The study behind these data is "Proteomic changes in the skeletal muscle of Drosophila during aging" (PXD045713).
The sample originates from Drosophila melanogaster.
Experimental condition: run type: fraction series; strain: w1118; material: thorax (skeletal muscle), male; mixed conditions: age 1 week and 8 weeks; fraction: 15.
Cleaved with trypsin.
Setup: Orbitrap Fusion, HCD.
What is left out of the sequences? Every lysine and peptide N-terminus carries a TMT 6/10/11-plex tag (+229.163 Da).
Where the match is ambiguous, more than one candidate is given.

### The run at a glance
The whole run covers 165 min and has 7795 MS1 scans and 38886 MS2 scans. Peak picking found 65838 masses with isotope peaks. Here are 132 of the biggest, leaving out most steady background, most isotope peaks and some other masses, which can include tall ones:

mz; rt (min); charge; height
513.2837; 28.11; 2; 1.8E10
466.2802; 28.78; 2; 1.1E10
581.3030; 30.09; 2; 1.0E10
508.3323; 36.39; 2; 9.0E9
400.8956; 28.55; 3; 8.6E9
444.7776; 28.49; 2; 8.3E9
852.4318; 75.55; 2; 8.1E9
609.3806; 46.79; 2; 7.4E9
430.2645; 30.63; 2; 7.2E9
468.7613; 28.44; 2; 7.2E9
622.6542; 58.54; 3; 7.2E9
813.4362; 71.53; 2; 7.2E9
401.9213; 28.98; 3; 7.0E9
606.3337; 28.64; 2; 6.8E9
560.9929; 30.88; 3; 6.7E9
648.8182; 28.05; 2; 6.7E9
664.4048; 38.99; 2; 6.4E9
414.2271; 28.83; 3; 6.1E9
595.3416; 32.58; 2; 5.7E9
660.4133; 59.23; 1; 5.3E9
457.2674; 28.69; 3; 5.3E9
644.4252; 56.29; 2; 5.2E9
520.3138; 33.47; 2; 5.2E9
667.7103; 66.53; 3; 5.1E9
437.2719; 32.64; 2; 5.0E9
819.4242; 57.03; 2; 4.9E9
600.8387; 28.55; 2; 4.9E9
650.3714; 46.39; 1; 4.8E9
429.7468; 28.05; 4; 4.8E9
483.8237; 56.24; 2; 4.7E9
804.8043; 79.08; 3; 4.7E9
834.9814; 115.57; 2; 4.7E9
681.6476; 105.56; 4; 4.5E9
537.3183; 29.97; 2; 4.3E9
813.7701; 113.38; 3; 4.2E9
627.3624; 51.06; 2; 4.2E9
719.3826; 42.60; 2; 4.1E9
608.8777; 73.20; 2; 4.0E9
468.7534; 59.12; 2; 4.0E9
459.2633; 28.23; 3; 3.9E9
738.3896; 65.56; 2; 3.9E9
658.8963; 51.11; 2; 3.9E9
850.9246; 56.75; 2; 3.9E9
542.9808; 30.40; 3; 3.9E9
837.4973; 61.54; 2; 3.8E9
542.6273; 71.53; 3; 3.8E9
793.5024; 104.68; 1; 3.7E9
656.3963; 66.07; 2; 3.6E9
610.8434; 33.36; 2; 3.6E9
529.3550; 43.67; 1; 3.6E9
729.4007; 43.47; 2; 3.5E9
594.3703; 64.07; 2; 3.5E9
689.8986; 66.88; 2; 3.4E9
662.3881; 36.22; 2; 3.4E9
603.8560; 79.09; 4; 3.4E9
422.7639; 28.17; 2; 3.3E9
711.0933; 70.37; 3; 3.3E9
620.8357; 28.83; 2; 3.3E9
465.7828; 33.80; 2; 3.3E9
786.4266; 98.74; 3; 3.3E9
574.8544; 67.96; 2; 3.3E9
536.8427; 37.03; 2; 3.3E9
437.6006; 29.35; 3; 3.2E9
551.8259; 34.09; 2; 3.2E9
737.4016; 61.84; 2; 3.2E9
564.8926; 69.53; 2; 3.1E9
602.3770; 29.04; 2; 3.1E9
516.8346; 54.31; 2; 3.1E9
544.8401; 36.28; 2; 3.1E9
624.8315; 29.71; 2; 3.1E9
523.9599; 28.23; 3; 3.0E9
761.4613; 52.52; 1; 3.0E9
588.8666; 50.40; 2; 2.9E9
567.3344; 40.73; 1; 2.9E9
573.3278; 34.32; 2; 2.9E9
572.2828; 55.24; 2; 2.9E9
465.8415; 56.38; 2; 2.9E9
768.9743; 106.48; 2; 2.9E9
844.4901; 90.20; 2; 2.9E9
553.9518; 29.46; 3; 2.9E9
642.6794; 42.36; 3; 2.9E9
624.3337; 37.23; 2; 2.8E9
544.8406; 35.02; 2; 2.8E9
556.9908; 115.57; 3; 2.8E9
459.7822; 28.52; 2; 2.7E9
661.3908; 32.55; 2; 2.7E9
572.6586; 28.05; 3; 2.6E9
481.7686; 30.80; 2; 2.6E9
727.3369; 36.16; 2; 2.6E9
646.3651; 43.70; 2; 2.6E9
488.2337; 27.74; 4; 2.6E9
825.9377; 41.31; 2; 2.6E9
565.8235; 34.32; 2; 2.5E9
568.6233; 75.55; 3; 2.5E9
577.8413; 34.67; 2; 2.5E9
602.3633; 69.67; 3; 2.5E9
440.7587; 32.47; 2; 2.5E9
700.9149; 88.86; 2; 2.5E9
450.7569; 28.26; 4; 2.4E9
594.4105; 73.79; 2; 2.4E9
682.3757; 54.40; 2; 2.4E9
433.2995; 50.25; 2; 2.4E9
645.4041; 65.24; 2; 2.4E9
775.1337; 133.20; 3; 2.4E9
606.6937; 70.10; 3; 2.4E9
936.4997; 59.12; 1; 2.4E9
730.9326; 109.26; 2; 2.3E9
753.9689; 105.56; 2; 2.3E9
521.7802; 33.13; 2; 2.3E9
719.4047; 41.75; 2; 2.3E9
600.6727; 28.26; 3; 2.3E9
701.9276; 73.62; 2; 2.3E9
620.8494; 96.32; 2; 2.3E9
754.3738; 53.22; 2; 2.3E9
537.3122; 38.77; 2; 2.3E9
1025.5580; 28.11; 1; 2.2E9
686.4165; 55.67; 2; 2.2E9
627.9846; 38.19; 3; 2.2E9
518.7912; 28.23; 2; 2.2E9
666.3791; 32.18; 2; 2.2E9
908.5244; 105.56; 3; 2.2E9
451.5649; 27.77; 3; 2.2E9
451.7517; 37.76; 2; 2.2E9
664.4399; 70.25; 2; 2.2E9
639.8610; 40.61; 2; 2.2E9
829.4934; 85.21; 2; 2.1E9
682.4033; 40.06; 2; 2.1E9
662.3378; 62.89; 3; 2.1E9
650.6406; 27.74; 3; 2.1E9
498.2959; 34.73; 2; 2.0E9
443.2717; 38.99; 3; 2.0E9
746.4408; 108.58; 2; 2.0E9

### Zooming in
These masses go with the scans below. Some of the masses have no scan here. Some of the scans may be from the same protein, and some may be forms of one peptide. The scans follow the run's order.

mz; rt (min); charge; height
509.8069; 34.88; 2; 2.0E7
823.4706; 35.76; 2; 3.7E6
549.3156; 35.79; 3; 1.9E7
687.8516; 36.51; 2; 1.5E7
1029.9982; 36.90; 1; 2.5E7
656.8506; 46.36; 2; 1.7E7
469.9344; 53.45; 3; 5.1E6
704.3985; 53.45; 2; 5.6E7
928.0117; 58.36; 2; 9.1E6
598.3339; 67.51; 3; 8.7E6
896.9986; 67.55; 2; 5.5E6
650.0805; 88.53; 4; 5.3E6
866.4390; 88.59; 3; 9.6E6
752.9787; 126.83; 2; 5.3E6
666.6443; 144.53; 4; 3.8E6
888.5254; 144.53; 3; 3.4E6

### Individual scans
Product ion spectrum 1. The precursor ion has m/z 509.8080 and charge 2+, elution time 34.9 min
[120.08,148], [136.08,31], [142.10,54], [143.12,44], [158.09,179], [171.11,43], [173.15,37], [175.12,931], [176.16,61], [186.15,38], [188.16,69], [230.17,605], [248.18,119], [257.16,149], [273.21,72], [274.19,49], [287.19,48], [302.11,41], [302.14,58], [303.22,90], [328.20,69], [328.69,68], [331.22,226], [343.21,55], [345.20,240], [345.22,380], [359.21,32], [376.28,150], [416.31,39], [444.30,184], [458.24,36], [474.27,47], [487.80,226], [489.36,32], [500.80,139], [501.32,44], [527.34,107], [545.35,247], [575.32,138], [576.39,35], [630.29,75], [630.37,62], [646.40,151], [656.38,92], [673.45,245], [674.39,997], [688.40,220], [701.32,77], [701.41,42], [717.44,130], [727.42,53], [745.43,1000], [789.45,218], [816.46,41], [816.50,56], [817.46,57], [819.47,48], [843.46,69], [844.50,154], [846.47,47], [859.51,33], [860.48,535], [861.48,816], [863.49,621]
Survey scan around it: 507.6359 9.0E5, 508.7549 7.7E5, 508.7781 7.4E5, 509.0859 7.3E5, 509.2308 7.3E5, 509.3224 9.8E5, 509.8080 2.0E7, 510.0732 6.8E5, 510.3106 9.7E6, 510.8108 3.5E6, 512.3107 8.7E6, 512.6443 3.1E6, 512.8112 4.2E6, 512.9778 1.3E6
Putative peptide: TLTEAVR - 99%
Fragment matches:
- 143.12: internal AV-CO
- 158.09: y1-NH3
- 171.11: internal AV
- 175.12: y1
- 230.17: intact tag
- 257.16: y2-NH3
- 274.19: y2
- 302.14: internal TEA
- 303.22: a1
- 328.20: y3-NH3
- 331.22: b1
- 345.22: y3
- 416.31: a2
- 444.30: b2
- 474.27: y4
- 500.80: p-H2O^2
- 527.34: b3-H2O
- 545.35: b3
- 575.32: y5
- 646.40: a4
- 656.38: b4-H2O
- 674.39: b4
- 688.40: y6
- 717.44: a5
- 727.42: b5-H2O
- 745.43: b5
- 816.50: a6
- 844.50: b6

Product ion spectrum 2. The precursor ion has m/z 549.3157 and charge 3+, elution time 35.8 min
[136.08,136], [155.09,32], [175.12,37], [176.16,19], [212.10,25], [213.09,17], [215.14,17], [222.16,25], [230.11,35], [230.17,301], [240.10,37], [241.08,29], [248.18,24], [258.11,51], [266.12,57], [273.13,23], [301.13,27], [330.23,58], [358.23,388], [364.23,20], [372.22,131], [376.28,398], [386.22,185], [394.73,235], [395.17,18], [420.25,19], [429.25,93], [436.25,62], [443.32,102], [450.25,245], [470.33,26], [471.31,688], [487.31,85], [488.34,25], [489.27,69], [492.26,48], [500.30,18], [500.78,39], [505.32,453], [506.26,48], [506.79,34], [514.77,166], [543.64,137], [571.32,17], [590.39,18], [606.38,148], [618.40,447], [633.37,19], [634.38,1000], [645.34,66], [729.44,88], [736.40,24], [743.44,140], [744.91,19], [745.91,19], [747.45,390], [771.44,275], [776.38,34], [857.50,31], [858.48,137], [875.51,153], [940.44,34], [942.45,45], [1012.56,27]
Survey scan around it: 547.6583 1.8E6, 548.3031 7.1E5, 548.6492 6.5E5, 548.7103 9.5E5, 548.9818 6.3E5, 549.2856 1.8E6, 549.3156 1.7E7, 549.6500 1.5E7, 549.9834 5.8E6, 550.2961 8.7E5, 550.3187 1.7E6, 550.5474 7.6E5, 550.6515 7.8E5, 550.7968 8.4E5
Putative peptide: QIYHQELEK - 99%
Fragment matches:
- 136.08: imm(Y)
- 230.11: internal QE-CO
- 230.17: intact tag
- 240.10: internal QE-H2O
- 258.11: internal QE
- 266.12: internal HQ
- 273.13: internal YH-CO
- 301.13: internal YH
- 330.23: a1
- 358.23: b1
- 376.28: y1
- 386.22: b4^2
- 395.17: internal HQE
- 429.25: y5-H2O^2
- 443.32: a2
- 450.25: b5^2
- 471.31: b2
- 487.31: y2-H2O
- 505.32: y2
- 506.26: b6-NH3^2
- 506.79: y6^2
- 514.77: b6^2
- 543.64: p-NH3^3
- 571.32: b7^2
- 606.38: a3
- 618.40: y3
- 634.38: b3
- 729.44: y4-H2O
- 743.44: a4
- 747.45: y4
- 771.44: b4
- 857.50: y5-H2O
- 858.48: y5-NH3
- 875.51: y5
- 1012.56: y6

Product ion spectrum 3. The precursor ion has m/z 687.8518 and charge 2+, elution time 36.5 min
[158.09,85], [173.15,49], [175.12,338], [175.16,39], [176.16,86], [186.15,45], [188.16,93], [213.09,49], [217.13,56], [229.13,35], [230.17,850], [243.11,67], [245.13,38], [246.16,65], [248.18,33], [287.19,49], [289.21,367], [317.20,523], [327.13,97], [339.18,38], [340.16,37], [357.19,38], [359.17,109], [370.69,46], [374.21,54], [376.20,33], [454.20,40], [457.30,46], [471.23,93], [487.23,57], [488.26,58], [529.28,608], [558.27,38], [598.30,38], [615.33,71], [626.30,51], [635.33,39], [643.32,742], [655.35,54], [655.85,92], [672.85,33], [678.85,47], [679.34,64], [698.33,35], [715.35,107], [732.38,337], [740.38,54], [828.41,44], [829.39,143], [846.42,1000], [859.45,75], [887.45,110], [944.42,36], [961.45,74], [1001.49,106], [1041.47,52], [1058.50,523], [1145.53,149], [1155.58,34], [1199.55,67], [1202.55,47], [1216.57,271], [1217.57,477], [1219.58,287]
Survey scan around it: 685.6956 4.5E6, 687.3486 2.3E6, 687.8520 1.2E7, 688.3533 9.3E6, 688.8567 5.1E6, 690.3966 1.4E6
Putative peptide: SPDNPFNQAR - 99%
Fragment matches:
- 158.09: y1-NH3
- 175.12: y1
- 213.09: internal PD
- 217.13: internal PF-CO
- 229.13: y2-NH3
- 230.17: intact tag
- 243.11: internal NQ
- 245.13: internal PF
- 246.16: y2
- 289.21: a1
- 317.20: b1
- 327.13: internal PDN
- 357.19: y3-NH3
- 359.17: internal NPF
- 374.21: y3
- 471.23: y4-NH3
- 487.23: internal PFNQ
- 488.26: y4
- 529.28: b3
- 558.27: internal PFNQA
- 615.33: a4
- 626.30: b4-NH3
- 635.33: y5
- 643.32: b4
- 678.85: p-H2O^2
- 679.34: p-NH3^2
- 715.35: y6-NH3
- 732.38: y6
- 740.38: b5
- 829.39: y7-NH3
- 846.42: y7
- 859.45: a6
- 887.45: b6
- 944.42: y8-NH3
- 961.45: y8
- 1001.49: b7
- 1041.47: y9-NH3
- 1058.50: y9

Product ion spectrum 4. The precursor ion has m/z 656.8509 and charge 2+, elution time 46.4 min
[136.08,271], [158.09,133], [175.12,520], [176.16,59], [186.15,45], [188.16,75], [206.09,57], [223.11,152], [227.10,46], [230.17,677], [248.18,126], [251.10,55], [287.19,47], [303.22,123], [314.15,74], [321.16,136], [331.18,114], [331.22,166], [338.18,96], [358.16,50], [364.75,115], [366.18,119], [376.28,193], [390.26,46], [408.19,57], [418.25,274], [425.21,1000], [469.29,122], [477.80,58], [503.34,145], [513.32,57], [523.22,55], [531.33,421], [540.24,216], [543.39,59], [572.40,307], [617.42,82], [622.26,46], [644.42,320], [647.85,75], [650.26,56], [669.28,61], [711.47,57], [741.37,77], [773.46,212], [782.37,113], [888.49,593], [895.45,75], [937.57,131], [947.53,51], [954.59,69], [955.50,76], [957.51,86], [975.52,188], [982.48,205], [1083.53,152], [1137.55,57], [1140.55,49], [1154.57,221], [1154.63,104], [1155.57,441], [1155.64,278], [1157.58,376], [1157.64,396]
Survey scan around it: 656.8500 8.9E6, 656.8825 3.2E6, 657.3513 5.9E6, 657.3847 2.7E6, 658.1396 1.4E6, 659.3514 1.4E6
Putative peptide: TSILEDSYR - 99%
Fragment matches:
- 136.08: imm(Y)
- 158.09: y1-NH3
- 175.12: y1
- 223.11: internal SY-CO
- 230.17: intact tag
- 251.10: internal SY
- 303.22: a1
- 321.16: y2-NH3
- 331.22: b1
- 338.18: y2
- 358.16: internal LED
- 390.26: a2
- 408.19: y3-NH3
- 418.25: b2
- 425.21: y3
- 503.34: a3
- 513.32: b3-H2O
- 523.22: y4-NH3
- 531.33: b3
- 540.24: y4
- 644.42: b4
- 647.85: p-H2O^2
- 669.28: y5
- 773.46: b5
- 782.37: y6
- 888.49: b6
- 895.45: y7
- 947.53: a7
- 957.51: b7-H2O
- 975.52: b7
- 982.48: y8

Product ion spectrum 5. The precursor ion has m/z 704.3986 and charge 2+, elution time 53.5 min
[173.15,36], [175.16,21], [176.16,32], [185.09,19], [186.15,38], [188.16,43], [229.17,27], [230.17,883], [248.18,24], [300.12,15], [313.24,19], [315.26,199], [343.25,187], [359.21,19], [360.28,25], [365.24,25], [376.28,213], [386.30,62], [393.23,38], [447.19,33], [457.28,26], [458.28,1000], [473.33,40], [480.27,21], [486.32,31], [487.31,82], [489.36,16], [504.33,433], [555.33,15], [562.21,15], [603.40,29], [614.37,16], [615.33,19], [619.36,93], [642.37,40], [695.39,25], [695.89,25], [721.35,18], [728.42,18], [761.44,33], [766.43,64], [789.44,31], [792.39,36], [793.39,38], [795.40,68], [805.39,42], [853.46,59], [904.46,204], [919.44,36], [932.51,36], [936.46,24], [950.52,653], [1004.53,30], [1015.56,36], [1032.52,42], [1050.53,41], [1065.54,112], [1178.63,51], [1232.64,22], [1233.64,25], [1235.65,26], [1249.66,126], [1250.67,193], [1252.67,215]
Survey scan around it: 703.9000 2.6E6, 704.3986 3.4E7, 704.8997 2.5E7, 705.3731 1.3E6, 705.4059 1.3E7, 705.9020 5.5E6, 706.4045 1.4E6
Putative peptide: IDPSFDQK - 99%
Fragment matches:
- 185.09: internal PS
- 230.17: intact tag
- 300.12: internal DPS
- 315.26: a1
- 343.25: b1
- 376.28: y1
- 447.19: internal DPSF
- 458.28: b2
- 486.32: y2-H2O
- 487.31: y2-NH3
- 504.33: y2
- 555.33: b3
- 614.37: a4
- 619.36: y3
- 642.37: b4
- 695.39: p-H2O^2
- 695.89: p-NH3^2
- 761.44: a5
- 766.43: y4
- 789.44: b5
- 853.46: y5
- 904.46: b6
- 932.51: y6-H2O
- 950.52: y6
- 1004.53: a7
- 1032.52: b7
- 1065.54: y7

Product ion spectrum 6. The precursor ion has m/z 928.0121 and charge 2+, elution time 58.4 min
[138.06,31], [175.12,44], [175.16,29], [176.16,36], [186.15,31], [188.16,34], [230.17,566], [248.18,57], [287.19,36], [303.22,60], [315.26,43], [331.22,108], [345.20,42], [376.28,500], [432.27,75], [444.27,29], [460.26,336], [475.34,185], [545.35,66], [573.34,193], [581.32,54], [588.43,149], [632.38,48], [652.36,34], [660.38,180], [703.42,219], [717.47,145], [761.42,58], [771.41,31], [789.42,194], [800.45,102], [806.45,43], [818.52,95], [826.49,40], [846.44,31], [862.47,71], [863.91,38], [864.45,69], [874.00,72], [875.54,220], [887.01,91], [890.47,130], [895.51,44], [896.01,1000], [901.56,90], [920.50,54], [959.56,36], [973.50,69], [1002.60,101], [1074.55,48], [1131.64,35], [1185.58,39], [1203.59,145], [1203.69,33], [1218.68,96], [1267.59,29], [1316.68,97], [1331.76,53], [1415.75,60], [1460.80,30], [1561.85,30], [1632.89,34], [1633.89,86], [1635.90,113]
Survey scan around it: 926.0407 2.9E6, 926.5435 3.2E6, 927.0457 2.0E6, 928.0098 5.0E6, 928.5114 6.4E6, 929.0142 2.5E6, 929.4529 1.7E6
Putative peptide: TELSETM[Oxidation]TELVK - 99%
Fragment matches:
- 230.17: intact tag
- 303.22: a1
- 331.22: b1
- 376.28: y1
- 432.27: a2
- 460.26: b2
- 475.34: y2
- 545.35: a3
- 573.34: b3
- 588.43: y3
- 632.38: a4
- 660.38: b4
- 717.47: y4
- 761.42: a5
- 771.41: b5-H2O
- 789.42: b5
- 818.52: y5
- 862.47: a6
- 890.47: b6
- 896.01: p-CH4SO^2
- 901.56: y6-CH4SO
- 973.50: b7-CH4SO
- 1002.60: y7-CH4SO
- 1074.55: b8-CH4SO
- 1131.64: y8-CH4SO
- 1203.59: b9-CH4SO
- 1218.68: y9-CH4SO
- 1267.59: b9
- 1316.68: b10-CH4SO
- 1331.76: y10-CH4SO
- 1415.75: b11-CH4SO
- 1460.80: y11-CH4SO

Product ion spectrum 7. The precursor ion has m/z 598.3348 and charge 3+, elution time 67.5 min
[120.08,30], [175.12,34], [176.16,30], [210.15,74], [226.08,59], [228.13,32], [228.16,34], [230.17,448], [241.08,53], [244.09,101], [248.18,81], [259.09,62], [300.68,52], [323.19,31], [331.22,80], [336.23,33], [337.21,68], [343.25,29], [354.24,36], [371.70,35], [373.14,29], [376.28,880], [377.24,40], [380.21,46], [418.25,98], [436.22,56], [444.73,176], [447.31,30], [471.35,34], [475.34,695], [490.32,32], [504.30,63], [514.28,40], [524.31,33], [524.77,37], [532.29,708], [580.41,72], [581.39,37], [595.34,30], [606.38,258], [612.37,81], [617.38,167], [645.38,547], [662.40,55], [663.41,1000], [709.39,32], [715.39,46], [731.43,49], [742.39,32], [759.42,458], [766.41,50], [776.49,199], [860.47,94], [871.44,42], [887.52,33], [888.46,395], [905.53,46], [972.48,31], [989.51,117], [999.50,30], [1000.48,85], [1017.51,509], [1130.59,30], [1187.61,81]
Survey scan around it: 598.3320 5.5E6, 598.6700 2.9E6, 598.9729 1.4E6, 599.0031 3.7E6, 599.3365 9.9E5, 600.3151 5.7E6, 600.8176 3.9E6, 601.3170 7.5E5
Putative peptide: TSNLNEELGMVK - 99%
Fragment matches:
- 226.08: internal NE-H2O
- 228.13: internal NL
- 230.17: intact tag
- 241.08: internal EE-H2O
- 244.09: internal NE
- 259.09: internal EE
- 331.22: b1
- 373.14: internal NEE
- 376.28: y1
- 418.25: b2
- 475.34: y2
- 504.30: a3
- 514.28: b3-H2O
- 532.29: b3
- 606.38: y3
- 617.38: a4
- 645.38: b4
- 663.41: y4
- 731.43: a5
- 742.39: b5-NH3
- 759.42: b5
- 776.49: y5
- 860.47: a6
- 871.44: b6-NH3
- 887.52: y6-H2O
- 888.46: b6
- 905.53: y6
- 989.51: a7
- 999.50: b7-H2O
- 1000.48: b7-NH3
- 1017.51: b7
- 1130.59: b8
- 1187.61: b9

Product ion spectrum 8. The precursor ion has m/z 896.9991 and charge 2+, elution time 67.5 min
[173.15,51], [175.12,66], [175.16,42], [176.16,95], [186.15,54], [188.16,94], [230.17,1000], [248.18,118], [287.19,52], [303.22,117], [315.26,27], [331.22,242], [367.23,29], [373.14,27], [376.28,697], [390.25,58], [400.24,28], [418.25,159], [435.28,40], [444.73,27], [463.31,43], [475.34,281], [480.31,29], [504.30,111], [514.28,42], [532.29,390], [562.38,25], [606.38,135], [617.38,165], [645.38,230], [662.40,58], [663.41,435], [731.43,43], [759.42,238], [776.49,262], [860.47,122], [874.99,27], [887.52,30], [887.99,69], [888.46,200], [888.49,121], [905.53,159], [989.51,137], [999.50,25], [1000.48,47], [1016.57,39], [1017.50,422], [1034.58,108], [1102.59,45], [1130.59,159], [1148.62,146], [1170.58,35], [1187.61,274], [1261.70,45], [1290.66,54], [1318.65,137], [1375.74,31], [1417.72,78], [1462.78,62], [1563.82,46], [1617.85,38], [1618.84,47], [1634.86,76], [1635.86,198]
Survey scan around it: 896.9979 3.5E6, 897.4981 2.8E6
The same neutral mass as scan 7, at another charge and at about the same time. Recurring here: scan 7's b8, b9, y1, y2, y3, y4, y5 and y6.
Putative peptide: TSNLNEELGMVK - 99%
Fragment matches:
- 230.17: intact tag
- 303.22: a1
- 331.22: b1
- 373.14: internal NEE
- 376.28: y1
- 390.25: a2
- 400.24: b2-H2O
- 418.25: b2
- 475.34: y2
- 504.30: a3
- 514.28: b3-H2O
- 532.29: b3
- 606.38: y3
- 617.38: a4
- 645.38: b4
- 663.41: y4
- 731.43: a5
- 759.42: b5
- 776.49: y5
- 860.47: a6
- 887.52: y6-H2O
- 887.99: p-H2O^2
- 888.46: b6
- 888.49: p-NH3^2
- 905.53: y6
- 989.51: a7
- 999.50: b7-H2O
- 1000.48: b7-NH3
- 1016.57: y7-H2O
- 1017.50: b7
- 1034.58: y7
- 1102.59: a8
- 1130.59: b8
- 1148.62: y8
- 1170.58: b9-NH3
- 1187.61: b9
- 1261.70: y9
- 1290.66: a10
- 1318.65: b10
- 1375.74: y10
- 1417.72: b11
- 1462.78: y11

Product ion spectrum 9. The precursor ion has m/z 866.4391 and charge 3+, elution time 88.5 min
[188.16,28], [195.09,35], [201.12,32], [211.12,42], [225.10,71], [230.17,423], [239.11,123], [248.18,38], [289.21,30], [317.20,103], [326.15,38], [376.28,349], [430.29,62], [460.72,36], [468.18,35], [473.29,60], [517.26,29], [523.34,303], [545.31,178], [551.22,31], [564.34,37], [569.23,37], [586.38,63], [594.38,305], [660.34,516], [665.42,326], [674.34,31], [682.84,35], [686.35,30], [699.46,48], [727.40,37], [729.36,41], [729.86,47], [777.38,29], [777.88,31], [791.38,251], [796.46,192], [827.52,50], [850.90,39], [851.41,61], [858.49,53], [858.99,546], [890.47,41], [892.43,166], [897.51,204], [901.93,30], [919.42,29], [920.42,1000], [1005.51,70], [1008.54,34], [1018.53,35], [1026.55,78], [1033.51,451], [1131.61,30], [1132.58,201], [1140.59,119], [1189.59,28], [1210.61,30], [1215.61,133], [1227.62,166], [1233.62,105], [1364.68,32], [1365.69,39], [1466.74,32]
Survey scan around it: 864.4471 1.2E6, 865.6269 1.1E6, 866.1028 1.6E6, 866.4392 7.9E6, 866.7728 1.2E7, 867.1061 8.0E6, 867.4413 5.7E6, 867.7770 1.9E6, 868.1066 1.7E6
Putative peptide: SIDDMEIVTHSNETMAAFK - 99%
Fragment matches:
- 201.12: internal VT
- 211.12: internal TH-CO
- 225.10: internal HS
- 230.17: intact tag
- 239.11: internal TH
- 289.21: a1
- 317.20: b1
- 326.15: internal THS
- 376.28: y1
- 430.29: b2
- 468.18: internal HSNE
- 523.34: y2
- 545.31: b3
- 594.38: y3
- 660.34: b4
- 665.42: y4
- 682.84: y10^2
- 729.36: b11^2
- 729.86: b11^2 M+1
- 777.38: b12-H2O^2
- 777.88: b12-H2O^2 M+1
- 791.38: b5
- 796.46: y5
- 850.90: b13^2
- 851.41: b13^2 M+1
- 892.43: b14-H2O^2
- 897.51: y6
- 920.42: b6
- 1005.51: a7
- 1008.54: y7-H2O
- 1026.55: y7
- 1033.51: b7
- 1132.58: b8
- 1140.59: y8
- 1210.61: y9-NH3
- 1215.61: b9-H2O
- 1227.62: y9
- 1233.62: b9
- 1364.68: y10
- 1365.69: y10 M+1

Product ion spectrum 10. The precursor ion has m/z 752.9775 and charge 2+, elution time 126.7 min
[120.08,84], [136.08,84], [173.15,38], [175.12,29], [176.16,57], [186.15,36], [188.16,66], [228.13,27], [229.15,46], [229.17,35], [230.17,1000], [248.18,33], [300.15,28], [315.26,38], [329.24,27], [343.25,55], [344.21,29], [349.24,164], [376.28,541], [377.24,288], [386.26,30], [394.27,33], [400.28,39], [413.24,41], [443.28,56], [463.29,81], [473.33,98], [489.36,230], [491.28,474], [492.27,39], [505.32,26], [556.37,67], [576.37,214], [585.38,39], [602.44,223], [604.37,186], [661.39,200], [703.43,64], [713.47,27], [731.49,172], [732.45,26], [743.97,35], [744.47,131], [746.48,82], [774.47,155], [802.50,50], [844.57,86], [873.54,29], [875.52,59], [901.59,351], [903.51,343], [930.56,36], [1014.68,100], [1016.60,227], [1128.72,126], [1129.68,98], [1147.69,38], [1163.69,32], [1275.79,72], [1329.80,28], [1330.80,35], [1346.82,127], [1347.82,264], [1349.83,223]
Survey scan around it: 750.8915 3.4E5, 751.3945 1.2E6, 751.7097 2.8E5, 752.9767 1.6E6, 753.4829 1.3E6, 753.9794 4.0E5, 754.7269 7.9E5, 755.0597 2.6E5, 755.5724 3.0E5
Putative peptide: FNIGLELLK - 99%
Fragment matches:
- 120.08: imm(F)
- 228.13: internal NI
- 230.17: intact tag
- 300.15: internal GLE
- 349.24: a1
- 376.28: y1
- 377.24: b1
- 413.24: internal IGLE
- 463.29: a2
- 489.36: y2
- 491.28: b2
- 576.37: a3
- 602.44: y3
- 604.37: b3
- 661.39: b4
- 713.47: y4-H2O
- 731.49: y4
- 743.97: p-H2O^2
- 744.47: p-NH3^2
- 746.48: a5
- 774.47: b5
- 844.57: y5
- 875.52: a6
- 901.59: y6
- 903.51: b6
- 1014.68: y7
- 1016.60: b7
- 1128.72: y8
- 1129.68: b8

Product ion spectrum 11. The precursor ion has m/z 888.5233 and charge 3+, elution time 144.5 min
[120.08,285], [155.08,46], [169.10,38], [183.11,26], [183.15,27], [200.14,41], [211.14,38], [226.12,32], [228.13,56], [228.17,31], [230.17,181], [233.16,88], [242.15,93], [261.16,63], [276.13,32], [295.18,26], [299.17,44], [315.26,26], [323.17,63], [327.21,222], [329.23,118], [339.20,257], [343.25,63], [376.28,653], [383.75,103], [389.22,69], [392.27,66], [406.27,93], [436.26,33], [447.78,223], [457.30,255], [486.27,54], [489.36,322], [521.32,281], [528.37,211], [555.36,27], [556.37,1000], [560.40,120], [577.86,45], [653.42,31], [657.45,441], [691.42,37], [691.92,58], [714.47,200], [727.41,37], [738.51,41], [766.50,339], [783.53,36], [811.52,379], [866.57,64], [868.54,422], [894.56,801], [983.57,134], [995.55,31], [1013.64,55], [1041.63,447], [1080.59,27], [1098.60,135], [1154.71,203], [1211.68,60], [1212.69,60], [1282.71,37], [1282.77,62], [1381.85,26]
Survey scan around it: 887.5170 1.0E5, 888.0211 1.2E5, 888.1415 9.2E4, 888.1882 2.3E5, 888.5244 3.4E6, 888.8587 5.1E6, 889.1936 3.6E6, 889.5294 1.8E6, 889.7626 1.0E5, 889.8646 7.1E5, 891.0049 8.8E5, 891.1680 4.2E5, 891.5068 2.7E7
Putative peptide: LNVPLQFIQVALDDGPGPAIK - 99%
Fragment matches:
- 120.08: imm(F)
- 155.08: internal GP
- 169.10: internal PA
- 183.15: internal PL-CO
- 200.14: internal QV-CO
- 211.14: internal PL
- 226.12: internal GPA
- 228.13: internal QV
- 230.17: intact tag
- 233.16: internal FI-CO
- 242.15: internal LQ
- 261.16: internal FI
- 276.13: internal QF
- 299.17: internal QVA
- 315.26: a1
- 323.17: internal PGPA
- 329.23: y4^2
- 339.20: internal PLQ
- 343.25: b1
- 376.28: y1
- 389.22: internal LQF
- 406.27: y6^2
- 436.26: internal PGPAI
- 457.30: b2
- 486.27: internal PLQF
- 489.36: y2
- 528.37: a3
- 556.37: b3
- 560.40: y3
- 653.42: b4
- 657.45: y4
- 714.47: y5
- 727.41: internal PLQFIQ
- 738.51: a5
- 766.50: b5
- 811.52: y6
- 866.57: a6
- 868.54: y7
- 894.56: b6
- 983.57: y8
- 1013.64: a7
- 1041.63: b7
- 1080.59: y9-H2O
- 1098.60: y9
- 1154.71: b8
- 1211.68: y10
- 1212.69: y10 M+1
- 1282.71: y11
- 1282.77: b9

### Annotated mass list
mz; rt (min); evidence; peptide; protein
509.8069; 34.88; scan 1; TLTEAVR; ATP8A
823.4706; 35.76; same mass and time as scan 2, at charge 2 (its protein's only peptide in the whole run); QIYHQELEK; exd (rests on one peptide)
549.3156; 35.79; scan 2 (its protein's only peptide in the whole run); QIYHQELEK; exd (rests on one peptide)
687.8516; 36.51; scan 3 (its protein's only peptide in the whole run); SPDNPFNQAR; GH10002p (Q9VE08) (rests on one peptide)
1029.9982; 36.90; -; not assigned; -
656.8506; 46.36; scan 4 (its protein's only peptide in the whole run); TSILEDSYR; Nedd4 (rests on one peptide)
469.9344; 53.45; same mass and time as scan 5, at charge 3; IDPSFDQK; Mitochondrial import inner membrane translocase subunit TIM44 (H5V8E8)
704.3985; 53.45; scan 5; IDPSFDQK; Mitochondrial import inner membrane translocase subunit TIM44 (H5V8E8)
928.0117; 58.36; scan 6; TELSETM[Oxidation]TELVK; Mitochondrial import inner membrane translocase subunit TIM44 (H5V8E8)
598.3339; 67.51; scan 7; TSNLNEELGMVK; ATP8A
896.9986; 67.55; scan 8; TSNLNEELGMVK; ATP8A
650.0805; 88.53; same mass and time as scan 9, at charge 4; SIDDMEIVTHSNETMAAFK; faf
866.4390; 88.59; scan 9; SIDDMEIVTHSNETMAAFK; faf
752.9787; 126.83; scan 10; FNIGLELLK; faf
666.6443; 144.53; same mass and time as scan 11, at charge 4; LNVPLQFIQVALDDGPGPAIK; faf
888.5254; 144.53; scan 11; LNVPLQFIQVALDDGPGPAIK; faf

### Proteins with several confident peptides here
- Scans 1, 7 and 8: 2 peptides of Phospholipid-transporting ATPase (ATP8A, B7YZF8). These scans cover residues 573-584 and 1240-1246 of its 1350 residues.
- Scans 5 and 6: 2 peptides of Mitochondrial import inner membrane translocase subunit TIM44 (CG11779-RA, H5V8E8). These scans cover residues 322-341 of its 480 residues.
- Scans 9, 10 and 11: 3 peptides of Probable ubiquitin carboxyl-terminal hydrolase FAF (faf, P55824). These scans cover residues 286-294, 992-1010 and 2289-2309 of its 2778 residues.